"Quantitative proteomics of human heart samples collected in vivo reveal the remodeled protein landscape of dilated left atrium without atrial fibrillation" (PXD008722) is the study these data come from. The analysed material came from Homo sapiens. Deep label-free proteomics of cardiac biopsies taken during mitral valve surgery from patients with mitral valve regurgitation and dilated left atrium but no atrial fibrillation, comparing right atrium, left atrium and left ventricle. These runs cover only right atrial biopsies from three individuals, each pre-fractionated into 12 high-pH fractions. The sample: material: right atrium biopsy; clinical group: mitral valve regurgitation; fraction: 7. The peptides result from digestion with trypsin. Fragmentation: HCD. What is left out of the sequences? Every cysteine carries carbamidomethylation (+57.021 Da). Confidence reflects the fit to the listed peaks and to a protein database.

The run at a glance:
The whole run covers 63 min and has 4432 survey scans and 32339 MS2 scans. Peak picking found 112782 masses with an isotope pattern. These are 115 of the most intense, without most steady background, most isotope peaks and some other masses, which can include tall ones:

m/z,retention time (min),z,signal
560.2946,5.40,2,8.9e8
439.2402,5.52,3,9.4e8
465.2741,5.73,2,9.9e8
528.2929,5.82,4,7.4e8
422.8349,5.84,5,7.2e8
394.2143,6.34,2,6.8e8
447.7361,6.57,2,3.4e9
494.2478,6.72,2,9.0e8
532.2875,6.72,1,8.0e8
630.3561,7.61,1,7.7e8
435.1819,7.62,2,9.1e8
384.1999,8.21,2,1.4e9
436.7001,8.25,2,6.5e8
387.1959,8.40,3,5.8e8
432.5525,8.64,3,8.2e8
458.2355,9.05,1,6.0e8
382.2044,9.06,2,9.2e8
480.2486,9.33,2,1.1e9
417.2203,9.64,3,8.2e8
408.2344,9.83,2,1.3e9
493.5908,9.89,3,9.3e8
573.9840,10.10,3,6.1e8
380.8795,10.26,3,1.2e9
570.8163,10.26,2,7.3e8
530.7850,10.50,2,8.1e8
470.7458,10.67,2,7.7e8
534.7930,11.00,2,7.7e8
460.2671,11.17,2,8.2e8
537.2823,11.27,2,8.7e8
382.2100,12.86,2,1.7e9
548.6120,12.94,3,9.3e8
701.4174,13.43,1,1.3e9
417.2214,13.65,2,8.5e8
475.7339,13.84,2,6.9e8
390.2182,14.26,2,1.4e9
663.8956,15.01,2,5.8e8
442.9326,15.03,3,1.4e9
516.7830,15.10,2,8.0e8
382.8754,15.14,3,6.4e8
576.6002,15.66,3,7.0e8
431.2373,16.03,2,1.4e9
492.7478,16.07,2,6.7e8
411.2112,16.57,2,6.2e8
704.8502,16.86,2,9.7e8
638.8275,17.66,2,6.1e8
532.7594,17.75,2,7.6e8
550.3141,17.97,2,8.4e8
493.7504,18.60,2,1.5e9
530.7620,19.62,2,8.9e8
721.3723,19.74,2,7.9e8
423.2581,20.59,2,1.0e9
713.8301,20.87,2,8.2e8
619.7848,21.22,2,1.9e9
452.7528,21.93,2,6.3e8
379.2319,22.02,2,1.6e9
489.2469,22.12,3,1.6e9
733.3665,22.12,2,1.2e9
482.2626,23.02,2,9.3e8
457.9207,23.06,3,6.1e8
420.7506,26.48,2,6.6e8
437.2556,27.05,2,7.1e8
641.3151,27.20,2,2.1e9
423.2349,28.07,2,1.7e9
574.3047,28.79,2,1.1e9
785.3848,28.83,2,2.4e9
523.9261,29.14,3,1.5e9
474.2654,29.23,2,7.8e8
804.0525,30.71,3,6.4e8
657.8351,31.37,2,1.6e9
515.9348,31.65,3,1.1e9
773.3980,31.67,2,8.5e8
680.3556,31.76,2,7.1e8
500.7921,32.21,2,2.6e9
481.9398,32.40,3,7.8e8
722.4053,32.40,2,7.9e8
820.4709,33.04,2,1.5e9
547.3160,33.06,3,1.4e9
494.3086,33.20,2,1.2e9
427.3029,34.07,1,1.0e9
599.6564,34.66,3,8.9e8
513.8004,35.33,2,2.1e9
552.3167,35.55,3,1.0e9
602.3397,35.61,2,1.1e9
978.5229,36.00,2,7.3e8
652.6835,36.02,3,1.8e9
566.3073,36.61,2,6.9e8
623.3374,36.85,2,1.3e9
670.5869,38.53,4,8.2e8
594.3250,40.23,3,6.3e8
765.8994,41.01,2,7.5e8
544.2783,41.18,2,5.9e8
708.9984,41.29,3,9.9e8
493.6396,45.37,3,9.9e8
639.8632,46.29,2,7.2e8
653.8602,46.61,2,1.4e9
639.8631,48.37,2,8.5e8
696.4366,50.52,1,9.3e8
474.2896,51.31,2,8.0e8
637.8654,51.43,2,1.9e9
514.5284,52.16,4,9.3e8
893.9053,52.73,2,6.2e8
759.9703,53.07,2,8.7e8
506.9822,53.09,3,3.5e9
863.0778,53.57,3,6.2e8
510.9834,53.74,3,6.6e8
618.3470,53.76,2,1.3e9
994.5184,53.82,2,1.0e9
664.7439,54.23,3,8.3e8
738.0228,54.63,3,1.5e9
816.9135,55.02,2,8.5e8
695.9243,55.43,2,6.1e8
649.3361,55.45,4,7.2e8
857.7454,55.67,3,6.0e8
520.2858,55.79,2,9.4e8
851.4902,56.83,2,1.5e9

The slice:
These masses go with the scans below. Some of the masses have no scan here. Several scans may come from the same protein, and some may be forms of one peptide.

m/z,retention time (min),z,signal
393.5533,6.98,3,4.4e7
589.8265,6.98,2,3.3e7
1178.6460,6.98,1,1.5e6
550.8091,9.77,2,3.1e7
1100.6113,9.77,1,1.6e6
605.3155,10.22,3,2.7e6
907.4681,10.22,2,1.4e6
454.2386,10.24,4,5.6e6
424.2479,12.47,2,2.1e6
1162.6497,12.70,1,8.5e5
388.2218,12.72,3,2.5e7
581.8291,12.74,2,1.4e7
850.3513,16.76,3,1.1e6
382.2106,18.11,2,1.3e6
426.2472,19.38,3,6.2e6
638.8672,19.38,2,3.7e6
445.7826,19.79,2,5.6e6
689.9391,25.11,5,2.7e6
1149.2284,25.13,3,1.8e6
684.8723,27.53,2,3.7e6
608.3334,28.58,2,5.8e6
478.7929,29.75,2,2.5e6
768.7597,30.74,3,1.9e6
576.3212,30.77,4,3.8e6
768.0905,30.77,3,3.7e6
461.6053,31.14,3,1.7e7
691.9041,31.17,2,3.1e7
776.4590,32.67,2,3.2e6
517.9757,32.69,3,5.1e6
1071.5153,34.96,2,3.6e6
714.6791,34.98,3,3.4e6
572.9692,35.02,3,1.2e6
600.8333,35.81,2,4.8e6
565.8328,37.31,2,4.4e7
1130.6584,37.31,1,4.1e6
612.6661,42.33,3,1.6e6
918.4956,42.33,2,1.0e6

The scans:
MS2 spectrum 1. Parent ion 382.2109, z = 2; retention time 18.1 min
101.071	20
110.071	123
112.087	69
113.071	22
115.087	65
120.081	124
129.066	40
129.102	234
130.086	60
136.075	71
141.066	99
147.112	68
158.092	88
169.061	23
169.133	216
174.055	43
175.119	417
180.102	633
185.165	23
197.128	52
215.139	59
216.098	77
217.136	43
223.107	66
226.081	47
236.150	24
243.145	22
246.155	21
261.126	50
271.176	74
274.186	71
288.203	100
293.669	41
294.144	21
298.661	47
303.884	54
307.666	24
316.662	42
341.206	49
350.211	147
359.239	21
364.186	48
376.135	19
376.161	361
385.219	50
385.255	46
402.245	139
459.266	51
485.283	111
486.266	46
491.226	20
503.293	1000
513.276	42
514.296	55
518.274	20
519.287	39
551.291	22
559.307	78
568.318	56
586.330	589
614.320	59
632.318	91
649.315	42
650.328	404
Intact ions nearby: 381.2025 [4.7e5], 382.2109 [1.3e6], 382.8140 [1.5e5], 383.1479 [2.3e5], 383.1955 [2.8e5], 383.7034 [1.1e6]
Possible identities:
1) M(+15.99)LSAVAR (likely)
2) LM(+15.99)SAVAR (unlikely)
From: Dehydrogenase/reductase SDR family member 2, mitochondrial (DHRS2, Q13268), if the peptide is right
Identified fragments (first sequence): 175.119 y1 | 246.155 y2 | 503.293 y5 | 261.126 b2 | 158.092 y1-17 | 485.283 y5-18 | 486.266 y5-17 | 243.145 y5-18(2+) | 197.128 b2-64 | 350.211 parent-64(2+) | 112.087 imm R-17

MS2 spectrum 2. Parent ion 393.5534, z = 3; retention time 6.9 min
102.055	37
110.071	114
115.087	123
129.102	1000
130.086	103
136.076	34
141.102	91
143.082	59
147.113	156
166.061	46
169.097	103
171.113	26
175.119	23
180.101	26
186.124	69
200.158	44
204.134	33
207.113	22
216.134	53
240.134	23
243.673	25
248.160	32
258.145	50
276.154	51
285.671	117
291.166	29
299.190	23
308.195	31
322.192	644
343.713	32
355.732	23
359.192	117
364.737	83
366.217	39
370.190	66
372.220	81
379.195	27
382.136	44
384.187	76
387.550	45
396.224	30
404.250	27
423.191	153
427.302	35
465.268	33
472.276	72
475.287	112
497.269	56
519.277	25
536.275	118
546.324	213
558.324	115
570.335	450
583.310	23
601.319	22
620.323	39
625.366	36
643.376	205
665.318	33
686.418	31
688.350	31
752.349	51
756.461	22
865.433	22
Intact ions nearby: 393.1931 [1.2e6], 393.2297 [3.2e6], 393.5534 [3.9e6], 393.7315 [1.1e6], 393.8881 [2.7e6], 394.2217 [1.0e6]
Possible identities:
1) GKKLSEIM(+15.99)EK (confident)
From: Adenylate kinase isoenzyme 1 (AK1, P00568)
Identified fragments: 147.113 y1 | 276.154 y2 | 423.191 y3 | 536.275 y4 | 665.318 y5 | 752.349 y6 | 865.433 y7 | 497.269 y8(2+) | 186.124 b2 | 427.302 b4 | 643.376 b6 | 322.192 b6(2+) | 756.461 b7 | 129.102 y1-18 | 130.086 y1-17 | 258.145 y2-18 | 359.192 y3-64 | 472.276 y4-64 | 601.319 y5-64 | 688.350 y6-64 | 465.268 y8-64(2+) | 169.097 b2-17 | 625.366 b6-18 | 372.220 parent-64(3+) | 387.550 parent-18(3+) | 102.055 imm E

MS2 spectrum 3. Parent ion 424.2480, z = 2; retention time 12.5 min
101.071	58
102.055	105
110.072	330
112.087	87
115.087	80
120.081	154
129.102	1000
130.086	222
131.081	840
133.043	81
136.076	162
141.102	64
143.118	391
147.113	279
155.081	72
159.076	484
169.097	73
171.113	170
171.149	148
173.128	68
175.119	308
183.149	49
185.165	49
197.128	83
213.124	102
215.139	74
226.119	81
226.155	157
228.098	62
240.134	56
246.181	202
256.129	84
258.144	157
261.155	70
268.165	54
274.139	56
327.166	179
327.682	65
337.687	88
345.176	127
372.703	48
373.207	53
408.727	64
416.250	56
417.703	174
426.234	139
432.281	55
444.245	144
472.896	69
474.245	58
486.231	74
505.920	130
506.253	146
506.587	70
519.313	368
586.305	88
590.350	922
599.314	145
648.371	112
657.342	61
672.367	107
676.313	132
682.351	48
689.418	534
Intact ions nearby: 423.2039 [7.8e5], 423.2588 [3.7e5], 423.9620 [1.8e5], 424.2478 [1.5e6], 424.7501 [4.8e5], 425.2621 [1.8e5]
Possible identities:
1) SAVASSVVK (confident)
From: Histone deacetylase 7 (HDAC7, Q8WUI4)
Identified fragments: 147.113 y1 | 246.181 y2 | 432.281 y4 | 519.313 y5 | 590.350 y6 | 689.418 y7 | 159.076 b2 | 258.144 b3 | 129.102 y1-18 | 130.086 y1-17 | 240.134 b3-18 | 131.081 a2 | 256.129 internal SSV-18 | 274.139 internal SSV | 345.176 internal VASS | 373.207 internal SSVV

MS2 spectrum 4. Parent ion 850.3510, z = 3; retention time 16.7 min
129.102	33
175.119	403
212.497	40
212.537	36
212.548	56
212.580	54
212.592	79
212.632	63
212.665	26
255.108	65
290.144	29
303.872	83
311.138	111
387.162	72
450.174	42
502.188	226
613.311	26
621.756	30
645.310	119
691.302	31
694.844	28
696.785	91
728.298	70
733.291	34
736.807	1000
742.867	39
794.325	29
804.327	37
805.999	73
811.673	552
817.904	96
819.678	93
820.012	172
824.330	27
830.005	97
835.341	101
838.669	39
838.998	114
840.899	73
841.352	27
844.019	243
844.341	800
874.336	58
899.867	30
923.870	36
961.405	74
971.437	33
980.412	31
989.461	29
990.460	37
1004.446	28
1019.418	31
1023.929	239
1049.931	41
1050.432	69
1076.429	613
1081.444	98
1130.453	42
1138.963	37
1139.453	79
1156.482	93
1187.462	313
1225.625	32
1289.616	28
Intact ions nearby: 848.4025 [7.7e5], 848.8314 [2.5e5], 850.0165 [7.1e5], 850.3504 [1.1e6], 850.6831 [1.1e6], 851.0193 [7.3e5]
Possible identities:
1) DRDDSLVCDCRHNTAGPECDR picked at isotope +1 (confident)
From: Netrin-1 (NTN1, O95631)
Identified fragments: 175.119 y1 | 290.144 y2 | 450.174 y3 | 733.291 y6 | 804.327 y7 | 1019.418 y9 | 1156.482 y10 | 736.807 y12(2+) | 794.325 y13(2+) | 874.336 y14(2+) | 923.870 y15(2+) | 980.412 y16(2+) | 1023.929 y17(2+) | 1081.444 y18(2+) | 1138.963 y19(2+) | 811.673 y20(3+) | 387.162 b3 | 502.188 b4 | 961.405 b8 | 1076.429 b9 | 696.785 b11(2+) | 1049.931 b18(2+) | 1187.462 b20(2+) | 1139.453 y10-17 | 728.298 y12-17(2+) | 255.108 b2-17 | 899.867 b15-17(2+) | 844.019 parent-18(3+) | 844.341 parent-17(3+) | 1050.432 b18(2+) 13C

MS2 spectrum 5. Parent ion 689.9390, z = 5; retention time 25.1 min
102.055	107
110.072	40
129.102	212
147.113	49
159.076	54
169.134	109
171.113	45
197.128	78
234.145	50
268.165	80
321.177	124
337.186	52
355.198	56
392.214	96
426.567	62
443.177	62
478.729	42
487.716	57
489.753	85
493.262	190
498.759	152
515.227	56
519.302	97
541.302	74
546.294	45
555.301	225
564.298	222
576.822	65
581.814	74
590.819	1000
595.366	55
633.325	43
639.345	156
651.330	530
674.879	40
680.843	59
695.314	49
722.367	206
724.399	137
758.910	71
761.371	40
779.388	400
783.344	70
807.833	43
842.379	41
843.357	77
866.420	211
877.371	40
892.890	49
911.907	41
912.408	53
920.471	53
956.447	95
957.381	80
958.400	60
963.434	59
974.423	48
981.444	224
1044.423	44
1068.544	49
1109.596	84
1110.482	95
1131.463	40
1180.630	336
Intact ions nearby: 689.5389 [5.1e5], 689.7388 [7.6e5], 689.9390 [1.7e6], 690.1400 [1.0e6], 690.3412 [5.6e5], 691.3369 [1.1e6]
Possible identities:
1) KVDGISHTSALAPVASSPKECPTEDSGASATASSK picked at isotope +2 (confident)
From: Nascent polypeptide-associated complex subunit alpha, muscle-specific form (NACA, E9PAV3)
Identified fragments: 147.113 y1 | 234.145 y2 | 321.177 y3 | 392.214 y4 | 493.262 y5 | 564.298 y6 | 651.330 y7 | 722.367 y8 | 779.388 y9 | 866.420 y10 | 981.444 y11 | 1110.482 y12 | 911.907 y18(2+) | 498.759 b10(2+) | 1109.596 b11 | 555.301 b11(2+) | 1180.630 b12 | 590.819 b12(2+) | 639.345 b13(2+) | 426.567 b13(3+) | 724.399 b15(2+) | 1068.544 b21(2+) | 129.102 y1-18 | 633.325 y7-18 | 761.371 y9-18 | 963.434 y11-18 | 489.753 b10-18(2+) | 581.814 b12-18(2+) | 758.910 b16-18(2+) | 159.076 internal SA | 169.134 internal PV-28 | 171.113 internal GI | 197.128 internal PV | 268.165 internal APV | 337.186 internal PKE-18 | 355.198 internal PKE | 443.177 internal PTED | 515.227 internal PKEC | 102.055 imm E | 110.072 imm H | 912.408 y18(2+) 13C

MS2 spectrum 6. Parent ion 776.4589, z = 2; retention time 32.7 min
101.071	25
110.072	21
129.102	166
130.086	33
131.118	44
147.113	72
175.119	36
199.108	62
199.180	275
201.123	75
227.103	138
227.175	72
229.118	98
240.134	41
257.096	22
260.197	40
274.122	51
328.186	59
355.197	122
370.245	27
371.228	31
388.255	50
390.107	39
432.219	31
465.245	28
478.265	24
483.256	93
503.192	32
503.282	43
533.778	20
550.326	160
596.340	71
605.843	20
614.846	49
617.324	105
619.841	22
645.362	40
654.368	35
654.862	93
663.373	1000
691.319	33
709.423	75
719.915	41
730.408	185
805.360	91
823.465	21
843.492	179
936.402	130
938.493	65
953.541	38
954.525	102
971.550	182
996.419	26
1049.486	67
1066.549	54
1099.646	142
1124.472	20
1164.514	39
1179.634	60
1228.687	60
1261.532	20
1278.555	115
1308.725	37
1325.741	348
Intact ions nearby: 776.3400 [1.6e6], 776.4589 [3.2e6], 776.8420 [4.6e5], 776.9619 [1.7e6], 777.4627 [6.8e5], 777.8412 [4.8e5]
Possible identities:
1) LIPEKQILNDQLK (confident)
From: Intersectin-1 (ITSN1, Q15811)
Identified fragments: 147.113 y1 | 260.197 y2 | 388.255 y3 | 503.282 y4 | 617.324 y5 | 730.408 y6 | 843.492 y7 | 971.550 y8 | 1099.646 y9 | 550.326 y9(2+) | 1228.687 y10 | 614.846 y10(2+) | 1325.741 y11 | 663.373 y11(2+) | 719.915 y12(2+) | 227.175 b2 | 709.423 b6 | 129.102 y1-18 | 130.086 y1-17 | 370.245 y3-18 | 371.228 y3-17 | 953.541 y8-18 | 954.525 y8-17 | 605.843 y10-18(2+) | 1308.725 y11-17 | 654.368 y11-18(2+) | 654.862 y11-17(2+) | 199.180 a2 | 199.108 internal PE-28 | 227.103 internal PE | 355.197 internal PEK | 483.256 internal PEKQ | 596.340 internal PEKQI | 101.071 imm Q

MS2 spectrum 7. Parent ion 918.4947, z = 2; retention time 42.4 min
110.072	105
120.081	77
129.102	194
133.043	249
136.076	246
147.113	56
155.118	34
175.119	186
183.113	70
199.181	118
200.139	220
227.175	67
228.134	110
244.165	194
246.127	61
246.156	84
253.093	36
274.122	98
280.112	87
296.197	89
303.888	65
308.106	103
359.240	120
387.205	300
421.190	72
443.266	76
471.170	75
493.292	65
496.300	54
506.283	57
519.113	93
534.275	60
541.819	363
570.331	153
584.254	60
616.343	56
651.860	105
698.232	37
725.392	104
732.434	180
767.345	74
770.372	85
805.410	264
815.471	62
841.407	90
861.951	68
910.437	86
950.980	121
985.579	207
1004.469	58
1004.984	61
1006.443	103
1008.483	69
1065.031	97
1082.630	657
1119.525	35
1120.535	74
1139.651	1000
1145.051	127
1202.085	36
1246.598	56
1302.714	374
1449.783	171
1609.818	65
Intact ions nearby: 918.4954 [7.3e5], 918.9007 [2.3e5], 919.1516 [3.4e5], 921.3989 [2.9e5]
Possible identities:
1) ILCFYGPPGVGKTSIAR (confident)
From: Lon protease homolog, mitochondrial (LONP1, P36776)
Identified fragments: 175.119 y1 | 246.156 y2 | 359.240 y3 | 732.434 y7 | 985.579 y10 | 493.292 y10(2+) | 1082.630 y11 | 541.819 y11(2+) | 1139.651 y12 | 570.331 y12(2+) | 1302.714 y13 | 651.860 y13(2+) | 1449.783 y14 | 725.392 y14(2+) | 1609.818 y15 | 805.410 y15(2+) | 861.951 y16(2+) | 227.175 b2 | 387.205 b3 | 534.275 b4 | 199.181 a2 | 506.283 a4 | 246.127 internal LC-28 | 274.122 internal LC | 280.112 internal CF-28 | 308.106 internal CF | 421.190 internal LCF | 471.170 internal CFY | 584.254 internal LCFY | 120.081 imm F | 133.043 imm C(cam) | 136.076 imm Y

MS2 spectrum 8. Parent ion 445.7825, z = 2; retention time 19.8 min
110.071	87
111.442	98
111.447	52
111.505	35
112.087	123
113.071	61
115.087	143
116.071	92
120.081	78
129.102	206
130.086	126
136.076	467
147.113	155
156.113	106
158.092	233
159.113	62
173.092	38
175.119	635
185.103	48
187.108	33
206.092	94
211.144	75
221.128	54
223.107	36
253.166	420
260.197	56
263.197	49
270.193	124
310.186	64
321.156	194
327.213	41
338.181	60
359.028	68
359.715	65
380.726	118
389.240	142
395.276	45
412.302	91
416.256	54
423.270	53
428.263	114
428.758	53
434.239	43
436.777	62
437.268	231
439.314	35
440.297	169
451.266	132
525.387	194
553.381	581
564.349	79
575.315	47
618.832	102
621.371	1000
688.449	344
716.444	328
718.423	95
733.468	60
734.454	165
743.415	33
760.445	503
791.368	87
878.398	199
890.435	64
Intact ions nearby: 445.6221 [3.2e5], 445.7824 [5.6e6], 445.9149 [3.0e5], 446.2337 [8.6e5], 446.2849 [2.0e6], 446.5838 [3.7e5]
Possible identities:
1) IRGILYR (confident)
From: ATP synthase F(1) complex subunit gamma, mitochondrial (ATP5F1C, P36542)
Identified fragments: 175.119 y1 | 338.181 y2 | 451.266 y3 | 564.349 y4 | 621.371 y5 | 389.240 y6(2+) | 270.193 b2 | 327.213 b3 | 440.297 b4 | 553.381 b5 | 716.444 b6 | 158.092 y1-17 | 321.156 y2-17 | 434.239 y3-17 | 760.445 y6-17 | 380.726 y6-17(2+) | 253.166 b2-17 | 310.186 b3-17 | 423.270 b4-17 | 412.302 a4 | 525.387 a5 | 688.449 a6 | 436.777 parent-18(2+) | 437.268 parent-17(2+) | 112.087 imm R-17 | 136.076 imm Y

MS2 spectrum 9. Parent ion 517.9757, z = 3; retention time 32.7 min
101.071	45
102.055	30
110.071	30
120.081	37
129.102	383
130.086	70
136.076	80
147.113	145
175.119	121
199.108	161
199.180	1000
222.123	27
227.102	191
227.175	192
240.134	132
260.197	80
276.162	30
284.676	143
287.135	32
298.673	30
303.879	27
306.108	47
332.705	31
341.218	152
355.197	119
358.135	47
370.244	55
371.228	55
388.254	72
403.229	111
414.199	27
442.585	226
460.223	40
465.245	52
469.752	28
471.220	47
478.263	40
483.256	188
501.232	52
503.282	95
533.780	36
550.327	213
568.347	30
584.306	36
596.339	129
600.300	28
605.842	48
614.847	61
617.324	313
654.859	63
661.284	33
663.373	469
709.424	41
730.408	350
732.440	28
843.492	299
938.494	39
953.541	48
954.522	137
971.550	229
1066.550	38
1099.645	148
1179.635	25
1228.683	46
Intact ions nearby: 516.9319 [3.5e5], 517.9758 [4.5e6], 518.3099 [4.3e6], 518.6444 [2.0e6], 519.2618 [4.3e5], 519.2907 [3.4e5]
The same neutral mass as scan 6, in a different charge state and at about the same time. Shared peaks include that scan's y6, y7, y8, y9, y9(2+), y10, y10(2+) and y11(2+).
Possible identities:
1) LIPEKQILNDQLK (confident)
From: Intersectin-1 (ITSN1, Q15811)
Identified fragments: 147.113 y1 | 260.197 y2 | 388.254 y3 | 503.282 y4 | 617.324 y5 | 730.408 y6 | 843.492 y7 | 971.550 y8 | 1099.645 y9 | 550.327 y9(2+) | 1228.683 y10 | 614.847 y10(2+) | 663.373 y11(2+) | 442.585 y11(3+) | 227.175 b2 | 709.424 b6 | 129.102 y1-18 | 130.086 y1-17 | 370.244 y3-18 | 371.228 y3-17 | 600.300 y5-17 | 953.541 y8-18 | 954.522 y8-17 | 605.842 y10-18(2+) | 654.859 y11-17(2+) | 199.180 a2 | 199.108 internal PE-28 | 227.102 internal PE | 341.218 internal ILN | 355.197 internal PEK | 358.135 internal NDQ | 471.220 internal LNDQ | 483.256 internal PEKQ | 596.339 internal PEKQI | 101.071 imm Q | 102.055 imm E

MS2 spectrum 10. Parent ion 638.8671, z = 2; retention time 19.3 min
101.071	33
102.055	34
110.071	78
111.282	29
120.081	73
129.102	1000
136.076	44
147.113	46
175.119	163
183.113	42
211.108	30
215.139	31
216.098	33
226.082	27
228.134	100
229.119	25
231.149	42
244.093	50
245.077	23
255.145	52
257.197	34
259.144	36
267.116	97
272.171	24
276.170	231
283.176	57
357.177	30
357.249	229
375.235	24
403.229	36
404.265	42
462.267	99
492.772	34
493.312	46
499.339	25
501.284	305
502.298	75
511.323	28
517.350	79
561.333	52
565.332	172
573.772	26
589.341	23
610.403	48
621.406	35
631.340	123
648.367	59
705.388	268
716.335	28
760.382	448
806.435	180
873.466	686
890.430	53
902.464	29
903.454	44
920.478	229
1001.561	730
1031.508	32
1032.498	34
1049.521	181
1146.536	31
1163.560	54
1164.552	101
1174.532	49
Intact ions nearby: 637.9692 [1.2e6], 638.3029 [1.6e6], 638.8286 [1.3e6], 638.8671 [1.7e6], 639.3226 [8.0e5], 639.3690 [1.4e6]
Possible identities:
1) FKKIEEVVER (confident)
From: Aldehyde dehydrogenase X, mitochondrial (ALDH1B1, P30837)
Identified fragments: 175.119 y1 | 403.229 y3 | 502.298 y4 | 631.340 y5 | 760.382 y6 | 873.466 y7 | 1001.561 y8 | 501.284 y8(2+) | 565.332 y9(2+) | 276.170 b2 | 404.265 b3 | 517.350 b4 | 492.772 y8-17(2+) | 259.144 b2-17 | 499.339 b4-18 | 211.108 internal EV-18 | 229.119 internal EV | 257.197 internal KK | 102.055 imm E | 120.081 imm F
Probable co-eluting peptide: INENTGSVSVTR (2+, m/z 638.83): 228.134 b2 | 357.177 b3 | 375.235 y3 | 462.267 y4 | 561.333 y5 | 648.367 y6 | 705.388 y7 | 806.435 y8 | 920.478 y9 | 1049.521 y10 | 1163.560 y11

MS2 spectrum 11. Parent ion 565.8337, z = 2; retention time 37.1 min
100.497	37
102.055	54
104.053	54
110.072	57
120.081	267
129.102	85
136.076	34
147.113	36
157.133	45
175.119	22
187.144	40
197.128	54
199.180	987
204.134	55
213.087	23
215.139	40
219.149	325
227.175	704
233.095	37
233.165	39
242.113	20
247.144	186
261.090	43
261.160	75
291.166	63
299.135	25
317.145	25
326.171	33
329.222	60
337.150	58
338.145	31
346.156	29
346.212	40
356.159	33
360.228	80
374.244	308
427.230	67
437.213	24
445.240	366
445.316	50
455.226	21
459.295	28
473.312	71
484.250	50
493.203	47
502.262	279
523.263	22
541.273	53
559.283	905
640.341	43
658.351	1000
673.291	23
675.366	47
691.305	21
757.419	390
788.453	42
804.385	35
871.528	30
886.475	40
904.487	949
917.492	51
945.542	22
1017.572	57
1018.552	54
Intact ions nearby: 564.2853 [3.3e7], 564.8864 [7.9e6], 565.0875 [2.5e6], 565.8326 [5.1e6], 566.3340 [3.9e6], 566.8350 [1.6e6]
Possible identities:
1) IIFVVGGPGSGK (confident)
From: Adenylate kinase isoenzyme 1 (AK1, P00568)
Identified fragments: 147.113 y1 | 204.134 y2 | 291.166 y3 | 445.240 y5 | 502.262 y6 | 559.283 y7 | 658.351 y8 | 757.419 y9 | 904.487 y10 | 1017.572 y11 | 227.175 b2 | 374.244 b3 | 473.312 b4 | 129.102 y1-18 | 427.230 y5-18 | 484.250 y6-18 | 541.273 y7-18 | 640.341 y8-18 | 886.475 y10-18 | 199.180 a2 | 445.316 a4 | 219.149 internal FV-28 | 233.165 internal IF-28 | 242.113 internal PGS | 247.144 internal FV | 261.160 internal IF | 299.135 internal GPGS | 346.212 internal FVV | 360.228 internal IFV | 459.295 internal IFVV | 120.081 imm F

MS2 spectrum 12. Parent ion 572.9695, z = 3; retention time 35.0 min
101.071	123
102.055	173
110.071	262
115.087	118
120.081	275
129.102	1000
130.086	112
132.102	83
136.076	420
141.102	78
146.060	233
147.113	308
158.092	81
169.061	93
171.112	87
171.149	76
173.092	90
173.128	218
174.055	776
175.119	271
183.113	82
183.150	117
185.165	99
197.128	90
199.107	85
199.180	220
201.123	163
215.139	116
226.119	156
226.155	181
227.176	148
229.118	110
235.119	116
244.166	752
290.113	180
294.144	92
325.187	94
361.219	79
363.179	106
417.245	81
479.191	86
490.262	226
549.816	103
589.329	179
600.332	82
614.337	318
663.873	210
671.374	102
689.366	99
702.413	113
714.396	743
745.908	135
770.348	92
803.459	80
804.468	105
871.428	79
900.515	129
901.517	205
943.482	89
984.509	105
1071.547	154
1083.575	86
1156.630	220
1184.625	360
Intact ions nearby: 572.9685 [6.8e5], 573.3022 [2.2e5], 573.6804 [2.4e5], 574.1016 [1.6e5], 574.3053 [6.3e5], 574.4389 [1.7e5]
Possible identities:
1) AW(+31.99)TVEQLRSEQLPK (possible)
From: Peptidyl-prolyl cis-trans isomerase FKBP3 (FKBP3, Q00688), if the peptide is right
Identified fragments: 147.113 y1 | 244.166 y2 | 549.816 y9(2+) | 614.337 y10(2+) | 663.873 y11(2+) | 714.396 y12(2+) | 290.113 b2 | 129.102 y1-18 | 130.086 y1-17 | 226.155 y2-18 | 101.071 imm Q | 102.055 imm E

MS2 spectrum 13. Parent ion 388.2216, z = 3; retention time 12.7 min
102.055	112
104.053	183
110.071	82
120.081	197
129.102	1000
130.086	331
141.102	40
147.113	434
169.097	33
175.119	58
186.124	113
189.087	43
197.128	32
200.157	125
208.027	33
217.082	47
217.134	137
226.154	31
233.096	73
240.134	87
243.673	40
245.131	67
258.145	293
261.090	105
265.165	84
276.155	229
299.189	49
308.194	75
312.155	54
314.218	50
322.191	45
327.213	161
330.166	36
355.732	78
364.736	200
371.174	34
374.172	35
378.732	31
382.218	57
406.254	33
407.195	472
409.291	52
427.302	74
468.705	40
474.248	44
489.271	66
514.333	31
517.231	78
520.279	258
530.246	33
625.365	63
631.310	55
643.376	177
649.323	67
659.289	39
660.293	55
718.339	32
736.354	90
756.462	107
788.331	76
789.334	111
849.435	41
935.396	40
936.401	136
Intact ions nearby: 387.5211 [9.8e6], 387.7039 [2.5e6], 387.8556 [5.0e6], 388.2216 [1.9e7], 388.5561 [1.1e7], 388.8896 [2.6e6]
Relative to scan 2, the neutral mass is about 16.00 Da lighter. The peaks in common include scan 2's b2, b4, b6, b6(2+), b7, y1 and y2. Moved by the same mass: scan 2's y3 to 407.195, y4 to 520.279, y5 to 649.323, y6 to 736.354, y7 to 849.435.
Possible identities:
1) GKKLSEIMEK (confident)
From: Adenylate kinase isoenzyme 1 (AK1, P00568)
Identified fragments: 147.113 y1 | 276.155 y2 | 407.195 y3 | 520.279 y4 | 649.323 y5 | 736.354 y6 | 849.435 y7 | 489.271 y8(2+) | 186.124 b2 | 314.218 b3 | 427.302 b4 | 514.333 b5 | 643.376 b6 | 322.191 b6(2+) | 756.462 b7 | 378.732 b7(2+) | 129.102 y1-18 | 130.086 y1-17 | 258.145 y2-18 | 631.310 y5-18 | 718.339 y6-18 | 169.097 b2-17 | 409.291 b4-18 | 625.365 b6-18 | 382.218 parent-18(3+) | 189.087 internal SE-28 | 217.082 internal SE | 217.134 internal IM-28 | 233.096 internal ME-28 | 245.131 internal IM | 261.090 internal ME | 312.155 internal LSE-18 | 330.166 internal LSE | 374.172 internal EIM | 102.055 imm E | 104.053 imm M

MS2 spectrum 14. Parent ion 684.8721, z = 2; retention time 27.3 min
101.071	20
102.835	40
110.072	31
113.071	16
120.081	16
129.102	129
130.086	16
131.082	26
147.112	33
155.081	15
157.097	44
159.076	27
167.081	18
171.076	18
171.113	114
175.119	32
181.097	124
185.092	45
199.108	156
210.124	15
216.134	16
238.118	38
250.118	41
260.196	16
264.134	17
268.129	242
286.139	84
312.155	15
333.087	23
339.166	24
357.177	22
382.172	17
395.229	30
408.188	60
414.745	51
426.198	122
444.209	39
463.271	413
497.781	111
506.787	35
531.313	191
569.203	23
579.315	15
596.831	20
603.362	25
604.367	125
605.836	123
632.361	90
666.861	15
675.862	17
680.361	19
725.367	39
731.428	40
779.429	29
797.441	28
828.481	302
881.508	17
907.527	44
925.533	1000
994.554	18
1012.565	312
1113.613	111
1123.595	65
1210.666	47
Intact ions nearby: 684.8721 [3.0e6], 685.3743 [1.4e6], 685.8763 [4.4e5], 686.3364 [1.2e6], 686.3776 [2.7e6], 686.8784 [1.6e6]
Possible identities:
1) GTPTSPPVTPSSLK (confident)
From: Nascent polypeptide-associated complex subunit alpha, muscle-specific form (NACA, E9PAV3)
Identified fragments: 147.112 y1 | 260.196 y2 | 531.313 y5 | 632.361 y6 | 731.428 y7 | 828.481 y8 | 414.745 y8(2+) | 925.533 y9 | 463.271 y9(2+) | 1012.565 y10 | 506.787 y10(2+) | 1113.613 y11 | 1210.666 y12 | 605.836 y12(2+) | 159.076 b2 | 357.177 b4 | 444.209 b5 | 129.102 y1-18 | 130.086 y1-17 | 907.527 y9-18 | 994.554 y10-18 | 497.781 y10-18(2+) | 596.831 y12-18(2+) | 238.118 b3-18 | 339.166 b4-18 | 426.198 b5-18 | 131.082 a2 | 675.862 parent-18(2+) | 157.097 internal SP-28 | 167.081 internal SP-18 | 171.113 internal TP-28 | 181.097 internal TP-18 | 185.092 internal SP | 199.108 internal TP | 268.129 internal PTS-18 | 286.139 internal PTS | 395.229 internal PPVT | 579.315 internal PTSPPV

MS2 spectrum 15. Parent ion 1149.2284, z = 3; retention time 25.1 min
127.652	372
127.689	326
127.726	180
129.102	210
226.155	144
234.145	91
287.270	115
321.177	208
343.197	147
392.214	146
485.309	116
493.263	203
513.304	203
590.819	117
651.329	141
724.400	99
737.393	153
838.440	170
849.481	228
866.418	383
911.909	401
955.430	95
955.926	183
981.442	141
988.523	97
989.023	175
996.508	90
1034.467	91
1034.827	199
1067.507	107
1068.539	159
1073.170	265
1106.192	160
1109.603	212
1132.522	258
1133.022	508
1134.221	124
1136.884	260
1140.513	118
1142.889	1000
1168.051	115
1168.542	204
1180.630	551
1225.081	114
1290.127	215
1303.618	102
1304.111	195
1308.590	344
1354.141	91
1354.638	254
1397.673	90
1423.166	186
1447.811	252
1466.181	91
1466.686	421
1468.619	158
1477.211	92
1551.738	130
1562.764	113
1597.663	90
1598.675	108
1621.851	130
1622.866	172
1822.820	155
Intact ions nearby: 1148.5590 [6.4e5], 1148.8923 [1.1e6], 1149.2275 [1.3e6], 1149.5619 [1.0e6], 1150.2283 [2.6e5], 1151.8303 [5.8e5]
Possible identities:
1) KVDGISHTSALAPVASSPKECPTEDSGASATASSK picked at isotope +2 (confident)
From: Nascent polypeptide-associated complex subunit alpha, muscle-specific form (NACA, E9PAV3)
Identified fragments: 234.145 y2 | 321.177 y3 | 392.214 y4 | 493.263 y5 | 651.329 y7 | 866.418 y10 | 981.442 y11 | 1308.590 y14 | 1468.619 y15 | 1597.663 y16 | 1822.820 y18 | 911.909 y18(2+) | 955.430 y19(2+) | 1034.467 y21(2+) | 1132.522 y23(2+) | 1168.051 y24(2+) | 1303.618 y27(2+) | 1354.141 y28(2+) | 1466.181 y30(2+) | 343.197 b3 | 513.304 b5 | 737.393 b7 | 838.440 b8 | 996.508 b10 | 1109.603 b11 | 1180.630 b12 | 590.819 b12(2+) | 724.400 b15(2+) | 1621.851 b17 | 988.523 b20(2+) | 1068.539 b21(2+) | 129.102 y1-18 | 485.309 a5 | 1142.889 parent-17(3+) | 226.155 internal PK | 955.926 y19(2+) 13C | 989.023 b20(2+) 13C | 1133.022 y23(2+) 13C | 1168.542 y24(2+) 13C | 1304.111 y27(2+) 13C | 1354.638 y28(2+) 13C | 1466.686 y30(2+) 13C | 1598.675 y16 13C | 1622.866 b17 13C

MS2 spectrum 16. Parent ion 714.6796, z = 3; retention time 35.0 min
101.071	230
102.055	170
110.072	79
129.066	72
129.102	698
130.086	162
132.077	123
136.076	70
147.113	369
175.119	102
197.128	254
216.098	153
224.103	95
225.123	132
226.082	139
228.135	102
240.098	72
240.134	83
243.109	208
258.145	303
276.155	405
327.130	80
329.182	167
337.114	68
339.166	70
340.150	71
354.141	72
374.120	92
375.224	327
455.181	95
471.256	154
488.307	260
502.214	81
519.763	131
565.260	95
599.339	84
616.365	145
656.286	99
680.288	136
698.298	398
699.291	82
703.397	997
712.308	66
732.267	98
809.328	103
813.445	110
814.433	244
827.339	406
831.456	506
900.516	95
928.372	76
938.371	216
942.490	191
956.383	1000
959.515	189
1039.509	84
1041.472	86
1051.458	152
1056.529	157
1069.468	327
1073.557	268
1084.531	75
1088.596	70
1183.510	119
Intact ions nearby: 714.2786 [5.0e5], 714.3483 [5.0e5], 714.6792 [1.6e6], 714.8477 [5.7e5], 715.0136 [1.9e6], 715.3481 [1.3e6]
Possible identities:
1) (-17.03)-QLDDKDEEINQQSQLVEK (confident)
From: Kinesin-1 heavy chain (KIF5B, P33176)
Identified fragments: 147.113 y1 | 276.155 y2 | 375.224 y3 | 488.307 y4 | 616.365 y5 | 703.397 y6 | 831.456 y7 | 959.515 y8 | 1073.557 y9 | 225.123 b2 | 340.150 b3 | 455.181 b4 | 698.298 b6 | 827.339 b7 | 956.383 b8 | 1069.468 b9 | 1183.510 b10 | 656.286 b11(2+) | 129.102 y1-18 | 130.086 y1-17 | 258.145 y2-18 | 599.339 y5-17 | 813.445 y7-18 | 814.433 y7-17 | 942.490 y8-17 | 471.256 y8-18(2+) | 1056.529 y9-17 | 565.260 b5-18 | 680.288 b6-18 | 809.328 b7-18 | 938.371 b8-18 | 1051.458 b9-18 | 197.128 a2 | 1041.472 a9 | 216.098 internal QS | 228.135 internal IN | 243.109 internal NQ | 329.182 internal SQL | 374.120 internal DEE | 502.214 internal KDEE | 101.071 imm Q | 102.055 imm E

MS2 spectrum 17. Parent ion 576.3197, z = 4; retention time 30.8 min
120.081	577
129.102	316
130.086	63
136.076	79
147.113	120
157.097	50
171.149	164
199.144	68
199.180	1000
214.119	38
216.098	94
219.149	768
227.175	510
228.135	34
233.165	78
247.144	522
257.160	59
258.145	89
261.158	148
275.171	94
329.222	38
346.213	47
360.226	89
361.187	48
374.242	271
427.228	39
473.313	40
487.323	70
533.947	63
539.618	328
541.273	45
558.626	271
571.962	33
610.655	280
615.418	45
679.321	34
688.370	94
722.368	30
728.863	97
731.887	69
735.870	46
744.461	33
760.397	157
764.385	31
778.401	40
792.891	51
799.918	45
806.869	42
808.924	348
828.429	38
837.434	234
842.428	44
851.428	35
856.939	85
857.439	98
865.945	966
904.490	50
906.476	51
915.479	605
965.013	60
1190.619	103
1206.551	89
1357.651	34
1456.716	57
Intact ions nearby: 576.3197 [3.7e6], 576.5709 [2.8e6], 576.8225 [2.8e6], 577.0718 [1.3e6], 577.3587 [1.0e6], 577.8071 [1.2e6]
Compared with scan 11, this peptide measures about 1171.60 Da heavier. Shared peaks include that scan's b2, b3, b4 and y1.
Possible identities:
1) IIFVVGGPGSGKGTQCEKIVQK (confident)
From: Adenylate kinase isoenzyme 1 (AK1, P00568)
Identified fragments: 147.113 y1 | 275.171 y2 | 487.323 y4 | 615.418 y5 | 744.461 y6 | 904.490 y7 | 1190.619 y10 | 688.370 y12(2+) | 731.887 y13(2+) | 760.397 y14(2+) | 808.924 y15(2+) | 539.618 y15(3+) | 837.434 y16(2+) | 558.626 y16(3+) | 865.945 y17(2+) | 915.479 y18(2+) | 610.655 y18(3+) | 227.175 b2 | 374.242 b3 | 473.313 b4 | 965.013 b19(2+) | 129.102 y1-18 | 130.086 y1-17 | 257.160 y2-18 | 258.145 y2-17 | 799.918 y15-18(2+) | 828.429 y16-18(2+) | 856.939 y17-18(2+) | 857.439 y17-17(2+) | 906.476 y18-18(2+) | 199.180 a2 | 157.097 internal VG | 171.149 internal VV-28 | 199.144 internal VV | 214.119 internal VGG | 219.149 internal FV-28 | 228.135 internal VQ | 233.165 internal IF-28 | 247.144 internal FV | 261.158 internal IF | 346.213 internal FVV | 360.226 internal IFV | 427.228 internal PGSGK | 120.081 imm F

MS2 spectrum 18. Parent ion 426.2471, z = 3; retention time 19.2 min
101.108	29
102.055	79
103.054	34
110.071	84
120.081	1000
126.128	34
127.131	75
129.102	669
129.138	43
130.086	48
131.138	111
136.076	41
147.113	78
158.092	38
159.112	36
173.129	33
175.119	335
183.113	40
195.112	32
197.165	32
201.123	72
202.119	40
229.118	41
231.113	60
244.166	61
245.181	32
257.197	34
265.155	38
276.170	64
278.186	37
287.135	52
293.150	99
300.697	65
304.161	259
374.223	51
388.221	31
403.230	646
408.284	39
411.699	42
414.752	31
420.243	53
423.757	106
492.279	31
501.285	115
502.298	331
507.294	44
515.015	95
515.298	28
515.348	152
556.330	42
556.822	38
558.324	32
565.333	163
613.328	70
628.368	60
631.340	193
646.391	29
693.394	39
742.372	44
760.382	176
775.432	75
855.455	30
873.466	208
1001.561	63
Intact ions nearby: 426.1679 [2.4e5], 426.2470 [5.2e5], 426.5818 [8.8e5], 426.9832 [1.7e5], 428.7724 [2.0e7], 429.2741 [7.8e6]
Same neutral mass as scan 10, in a different charge state and at about the same time. Recurring here: scan 10's y3, y4, y5, y6, y7, y8, y8(2+) and y9(2+).
Possible identities:
1) FKKIEEVVER (confident)
From: Aldehyde dehydrogenase X, mitochondrial (ALDH1B1, P30837)
Identified fragments: 175.119 y1 | 304.161 y2 | 403.230 y3 | 202.119 y3(2+) | 502.298 y4 | 631.340 y5 | 760.382 y6 | 873.466 y7 | 1001.561 y8 | 501.285 y8(2+) | 565.333 y9(2+) | 276.170 b2 | 646.391 b5 | 775.432 b6 | 388.221 b6(2+) | 158.092 y1-17 | 287.135 y2-17 | 613.328 y5-18 | 742.372 y6-18 | 855.455 y7-18 | 492.279 y8-18(2+) | 556.330 y9-18(2+) | 556.822 y9-17(2+) | 420.243 parent-18(3+) | 201.123 internal EV-28 | 229.118 internal EV | 257.197 internal KK | 101.108 imm K | 102.055 imm E | 120.081 imm F

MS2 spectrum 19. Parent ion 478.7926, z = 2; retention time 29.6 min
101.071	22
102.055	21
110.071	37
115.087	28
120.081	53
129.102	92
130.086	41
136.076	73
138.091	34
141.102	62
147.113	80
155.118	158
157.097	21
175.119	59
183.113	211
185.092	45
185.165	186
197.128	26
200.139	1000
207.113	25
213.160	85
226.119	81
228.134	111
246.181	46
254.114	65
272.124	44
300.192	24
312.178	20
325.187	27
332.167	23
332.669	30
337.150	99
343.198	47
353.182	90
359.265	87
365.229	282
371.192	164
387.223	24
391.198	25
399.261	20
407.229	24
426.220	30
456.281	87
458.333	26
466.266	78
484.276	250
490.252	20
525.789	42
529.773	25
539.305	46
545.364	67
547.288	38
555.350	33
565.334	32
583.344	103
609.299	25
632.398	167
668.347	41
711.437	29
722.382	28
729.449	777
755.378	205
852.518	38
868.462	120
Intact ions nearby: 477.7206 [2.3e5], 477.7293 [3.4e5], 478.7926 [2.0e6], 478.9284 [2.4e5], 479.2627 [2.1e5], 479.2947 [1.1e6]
Possible identities:
1) NLPSSVLVK (confident)
From: Nascent polypeptide-associated complex subunit alpha, muscle-specific form (NACA, E9PAV3)
Identified fragments: 147.113 y1 | 246.181 y2 | 359.265 y3 | 458.333 y4 | 545.364 y5 | 632.398 y6 | 729.449 y7 | 365.229 y7(2+) | 228.134 b2 | 325.187 b3 | 129.102 y1-18 | 130.086 y1-17 | 711.437 y7-18 | 200.139 a2 | 157.097 internal PS-28 | 185.092 internal PS | 254.114 internal PSS-18 | 272.124 internal PSS | 300.192 internal SVL | 371.192 internal PSSV | 387.223 internal SSVL | 399.261 internal SVLV | 484.276 internal PSSVL | 583.344 internal PSSVLV
Probable co-eluting peptide: LVEPQISELNHR (3+, m/z 478.93): 175.119 y1 | 213.160 b2 | 312.178 y2 | 426.220 y3 | 539.305 y4 | 668.347 y5 | 755.378 y6 | 868.462 y7

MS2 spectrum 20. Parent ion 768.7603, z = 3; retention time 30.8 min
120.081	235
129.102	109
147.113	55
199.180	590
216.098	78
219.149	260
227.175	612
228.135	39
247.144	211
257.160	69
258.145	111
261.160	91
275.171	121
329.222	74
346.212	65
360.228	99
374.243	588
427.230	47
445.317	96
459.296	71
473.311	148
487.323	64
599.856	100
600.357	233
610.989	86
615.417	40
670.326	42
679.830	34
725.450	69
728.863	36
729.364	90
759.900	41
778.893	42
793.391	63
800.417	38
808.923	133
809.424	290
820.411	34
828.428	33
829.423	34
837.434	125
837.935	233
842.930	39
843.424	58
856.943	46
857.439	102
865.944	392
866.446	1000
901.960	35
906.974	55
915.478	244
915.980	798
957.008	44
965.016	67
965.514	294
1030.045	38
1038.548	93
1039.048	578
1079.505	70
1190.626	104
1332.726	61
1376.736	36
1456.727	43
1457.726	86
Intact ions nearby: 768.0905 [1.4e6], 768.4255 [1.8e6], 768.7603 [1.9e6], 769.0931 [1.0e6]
Possible identities:
1) IIFVVGGPGSGKGTQCEKIVQK picked at isotope +2 (confident)
From: Adenylate kinase isoenzyme 1 (AK1, P00568)
Identified fragments: 147.113 y1 | 275.171 y2 | 487.323 y4 | 615.417 y5 | 1190.626 y10 | 808.923 y15(2+) | 837.434 y16(2+) | 865.944 y17(2+) | 915.478 y18(2+) | 1038.548 y20(2+) | 227.175 b2 | 374.243 b3 | 473.311 b4 | 965.016 b19(2+) | 129.102 y1-18 | 257.160 y2-18 | 258.145 y2-17 | 800.417 y15-17(2+) | 828.428 y16-18(2+) | 856.943 y17-18(2+) | 857.439 y17-17(2+) | 906.974 y18-17(2+) | 199.180 a2 | 445.317 a4 | 219.149 internal FV-28 | 228.135 internal VQ | 247.144 internal FV | 261.160 internal IF | 346.212 internal FVV | 360.228 internal IFV | 427.230 internal PGSGK | 459.296 internal IFVV | 120.081 imm F | 809.424 y15(2+) 13C | 837.935 y16(2+) 13C | 866.446 y17(2+) 13C | 915.980 y18(2+) 13C | 965.514 b19(2+) 13C | 1039.048 y20(2+) 13C

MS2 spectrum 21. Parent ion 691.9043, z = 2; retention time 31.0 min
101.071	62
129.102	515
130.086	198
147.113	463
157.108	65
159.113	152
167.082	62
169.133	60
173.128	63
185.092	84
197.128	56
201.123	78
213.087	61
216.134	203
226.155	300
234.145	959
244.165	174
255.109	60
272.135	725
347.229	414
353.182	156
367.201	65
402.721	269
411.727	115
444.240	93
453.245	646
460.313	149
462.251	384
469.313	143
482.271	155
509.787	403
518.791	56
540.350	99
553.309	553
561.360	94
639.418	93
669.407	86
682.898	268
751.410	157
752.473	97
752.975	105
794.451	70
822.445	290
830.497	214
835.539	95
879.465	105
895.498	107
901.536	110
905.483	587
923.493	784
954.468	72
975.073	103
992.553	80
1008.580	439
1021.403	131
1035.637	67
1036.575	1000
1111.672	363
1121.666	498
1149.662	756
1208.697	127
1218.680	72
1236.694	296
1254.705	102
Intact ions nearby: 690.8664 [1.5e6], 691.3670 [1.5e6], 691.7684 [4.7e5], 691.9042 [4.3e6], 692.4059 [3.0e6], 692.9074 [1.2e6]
Possible identities:
1) RDPIAPTATLLSK (confident)
From: Nascent polypeptide-associated complex subunit alpha, muscle-specific form (NACA, E9PAV3)
Identified fragments: 147.113 y1 | 234.145 y2 | 347.229 y3 | 460.313 y4 | 561.360 y5 | 830.497 y8 | 901.536 y9 | 1111.672 y11 | 272.135 b2 | 482.271 b4 | 553.309 b5 | 751.410 b7 | 822.445 b8 | 411.727 b8(2+) | 923.493 b9 | 462.251 b9(2+) | 1036.575 b10 | 518.791 b10(2+) | 1149.662 b11 | 1236.694 b12 | 129.102 y1-18 | 130.086 y1-17 | 216.134 y2-18 | 1208.697 y12-18 | 255.109 b2-17 | 367.201 b7-18(2+) | 402.721 b8-18(2+) | 905.483 b9-18 | 453.245 b9-18(2+) | 509.787 b10-18(2+) | 1218.680 b12-18 | 794.451 a8 | 895.498 a9 | 1008.580 a10 | 1121.666 a11 | 682.898 parent-18(2+) | 173.128 internal LS-28 | 185.092 internal DP-28 | 201.123 internal LS | 213.087 internal DP

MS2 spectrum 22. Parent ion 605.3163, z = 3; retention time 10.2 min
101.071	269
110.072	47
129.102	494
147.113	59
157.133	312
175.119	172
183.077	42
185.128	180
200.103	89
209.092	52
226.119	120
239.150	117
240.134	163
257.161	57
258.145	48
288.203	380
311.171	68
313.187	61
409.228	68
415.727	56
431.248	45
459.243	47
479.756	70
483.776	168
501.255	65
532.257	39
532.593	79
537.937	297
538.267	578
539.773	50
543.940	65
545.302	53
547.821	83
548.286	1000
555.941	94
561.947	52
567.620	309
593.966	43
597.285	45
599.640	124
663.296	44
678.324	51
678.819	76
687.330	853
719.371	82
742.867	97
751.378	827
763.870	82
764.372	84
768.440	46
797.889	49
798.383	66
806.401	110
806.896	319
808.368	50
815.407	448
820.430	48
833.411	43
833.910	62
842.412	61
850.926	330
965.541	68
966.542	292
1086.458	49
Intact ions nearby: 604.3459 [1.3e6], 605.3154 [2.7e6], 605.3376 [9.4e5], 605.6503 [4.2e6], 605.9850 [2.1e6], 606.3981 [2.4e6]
Possible identities:
1) LAQKYDHQREQELR (confident)
From: Calponin-1 (CNN1, P51911)
Identified fragments: 175.119 y1 | 288.203 y2 | 545.302 y4 | 415.727 y6(2+) | 479.756 y7(2+) | 548.286 y8(2+) | 687.330 y10(2+) | 751.378 y11(2+) | 501.255 y11(3+) | 815.407 y12(2+) | 543.940 y12(3+) | 850.926 y13(2+) | 567.620 y13(3+) | 185.128 b2 | 313.187 b3 | 719.371 b6 | 763.870 b12(2+) | 539.773 y8-17(2+) | 597.285 y9-17(2+) | 678.324 y10-18(2+) | 678.819 y10-17(2+) | 742.867 y11-17(2+) | 806.401 y12-18(2+) | 806.896 y12-17(2+) | 842.412 y13-17(2+) | 157.133 a2 | 599.640 parent-17(3+) | 200.103 internal AQ | 257.161 internal QK | 101.071 imm Q | 110.072 imm H | 764.372 b12(2+) 13C

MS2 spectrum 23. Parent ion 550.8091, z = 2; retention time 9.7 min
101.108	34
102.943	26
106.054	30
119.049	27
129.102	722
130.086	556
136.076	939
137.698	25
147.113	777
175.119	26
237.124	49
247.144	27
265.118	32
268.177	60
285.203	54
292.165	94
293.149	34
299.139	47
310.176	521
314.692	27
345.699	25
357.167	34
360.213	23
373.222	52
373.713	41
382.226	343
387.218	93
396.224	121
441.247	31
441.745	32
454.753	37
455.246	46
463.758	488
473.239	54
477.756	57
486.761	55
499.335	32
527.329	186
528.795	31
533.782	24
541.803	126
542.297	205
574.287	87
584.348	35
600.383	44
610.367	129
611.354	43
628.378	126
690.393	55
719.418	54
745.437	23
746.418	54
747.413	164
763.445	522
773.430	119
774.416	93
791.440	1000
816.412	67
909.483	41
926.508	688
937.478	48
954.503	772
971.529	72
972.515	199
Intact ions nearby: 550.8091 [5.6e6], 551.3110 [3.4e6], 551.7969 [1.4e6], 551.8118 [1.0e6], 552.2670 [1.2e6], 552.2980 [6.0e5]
Possible identities:
1) KRLETYYK (confident)
From: Adenylate kinase isoenzyme 1 (AK1, P00568)
Identified fragments: 147.113 y1 | 310.176 y2 | 473.239 y3 | 574.287 y4 | 816.412 y6 | 972.515 y7 | 486.761 y7(2+) | 285.203 b2 | 527.329 b4 | 628.378 b5 | 314.692 b5(2+) | 791.440 b6 | 396.224 b6(2+) | 954.503 b7 | 477.756 b7(2+) | 129.102 y1-18 | 130.086 y1-17 | 292.165 y2-18 | 293.149 y2-17 | 268.177 b2-17 | 610.367 b5-18 | 611.354 b5-17 | 773.430 b6-18 | 774.416 b6-17 | 387.218 b6-18(2+) | 937.478 b7-17 | 101.108 a1 | 499.335 a4 | 600.383 a5 | 763.445 a6 | 926.508 a7 | 541.803 parent-18(2+) | 542.297 parent-17(2+) | 237.124 internal TY-28 | 265.118 internal TY | 136.076 imm Y

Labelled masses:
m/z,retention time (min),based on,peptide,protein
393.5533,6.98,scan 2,GKKLSEIM(+15.99)EK,AK1
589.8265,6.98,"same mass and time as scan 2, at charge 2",GKKLSEIM(+15.99)EK,AK1
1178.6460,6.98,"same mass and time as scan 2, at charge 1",GKKLSEIM(+15.99)EK,AK1
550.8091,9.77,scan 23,KRLETYYK,AK1
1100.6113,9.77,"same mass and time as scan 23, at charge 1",KRLETYYK,AK1
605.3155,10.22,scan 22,LAQKYDHQREQELR,CNN1
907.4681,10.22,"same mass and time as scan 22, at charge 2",LAQKYDHQREQELR,CNN1
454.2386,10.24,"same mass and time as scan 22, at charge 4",LAQKYDHQREQELR,CNN1
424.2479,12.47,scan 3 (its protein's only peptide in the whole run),SAVASSVVK,HDAC7 (rests on one peptide)
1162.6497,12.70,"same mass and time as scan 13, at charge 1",GKKLSEIMEK,AK1
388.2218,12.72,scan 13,GKKLSEIMEK,AK1
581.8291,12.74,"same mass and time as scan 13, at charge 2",GKKLSEIMEK,AK1
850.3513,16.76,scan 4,DRDDSLVCDCRHNTAGPECDR picked at isotope +1,NTN1
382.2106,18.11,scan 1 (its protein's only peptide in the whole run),M(+15.99)LSAVAR (uncertain),"DHRS2, if the peptide is right (rests on one peptide)"
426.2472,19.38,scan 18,FKKIEEVVER,ALDH1B1
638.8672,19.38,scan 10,FKKIEEVVER,ALDH1B1
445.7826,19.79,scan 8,IRGILYR,ATP5F1C
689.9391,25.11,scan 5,KVDGISHTSALAPVASSPKECPTEDSGASATASSK picked at isotope +2,NACA
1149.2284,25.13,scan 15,KVDGISHTSALAPVASSPKECPTEDSGASATASSK picked at isotope +2,NACA
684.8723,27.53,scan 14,GTPTSPPVTPSSLK,NACA
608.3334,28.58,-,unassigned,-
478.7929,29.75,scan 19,NLPSSVLVK,NACA
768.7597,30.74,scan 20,IIFVVGGPGSGKGTQCEKIVQK picked at isotope +2,AK1
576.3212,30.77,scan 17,IIFVVGGPGSGKGTQCEKIVQK,AK1
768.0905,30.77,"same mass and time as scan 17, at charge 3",IIFVVGGPGSGKGTQCEKIVQK,AK1
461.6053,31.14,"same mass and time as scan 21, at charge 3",RDPIAPTATLLSK,NACA
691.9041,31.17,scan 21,RDPIAPTATLLSK,NACA
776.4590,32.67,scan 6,LIPEKQILNDQLK,ITSN1
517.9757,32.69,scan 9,LIPEKQILNDQLK,ITSN1
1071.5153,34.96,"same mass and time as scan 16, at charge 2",(-17.03)-QLDDKDEEINQQSQLVEK,KIF5B
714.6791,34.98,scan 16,(-17.03)-QLDDKDEEINQQSQLVEK,KIF5B
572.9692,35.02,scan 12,AW(+31.99)TVEQLRSEQLPK (only a guess),"FKBP3, if the peptide is right"
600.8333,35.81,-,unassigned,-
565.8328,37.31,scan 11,IIFVVGGPGSGK,AK1
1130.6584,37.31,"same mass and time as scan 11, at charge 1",IIFVVGGPGSGK,AK1
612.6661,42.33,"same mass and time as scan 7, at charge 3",ILCFYGPPGVGKTSIAR,LONP1
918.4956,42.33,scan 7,ILCFYGPPGVGKTSIAR,LONP1

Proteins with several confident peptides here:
- Scans 2, 11, 13, 17, 20 and 23: 4 peptides of Adenylate kinase isoenzyme 1 (AK1, P00568). These scans cover residues 10-31, 54-63 and 148-155 of its 194 residues.
- Scans 5, 14, 15, 19 and 21: 4 peptides of Nascent polypeptide-associated complex subunit alpha, muscle-specific form (NACA, E9PAV3). These scans cover residues 517-525, 750-784, 1524-1536 and 1635-1648 of its 2078 residues.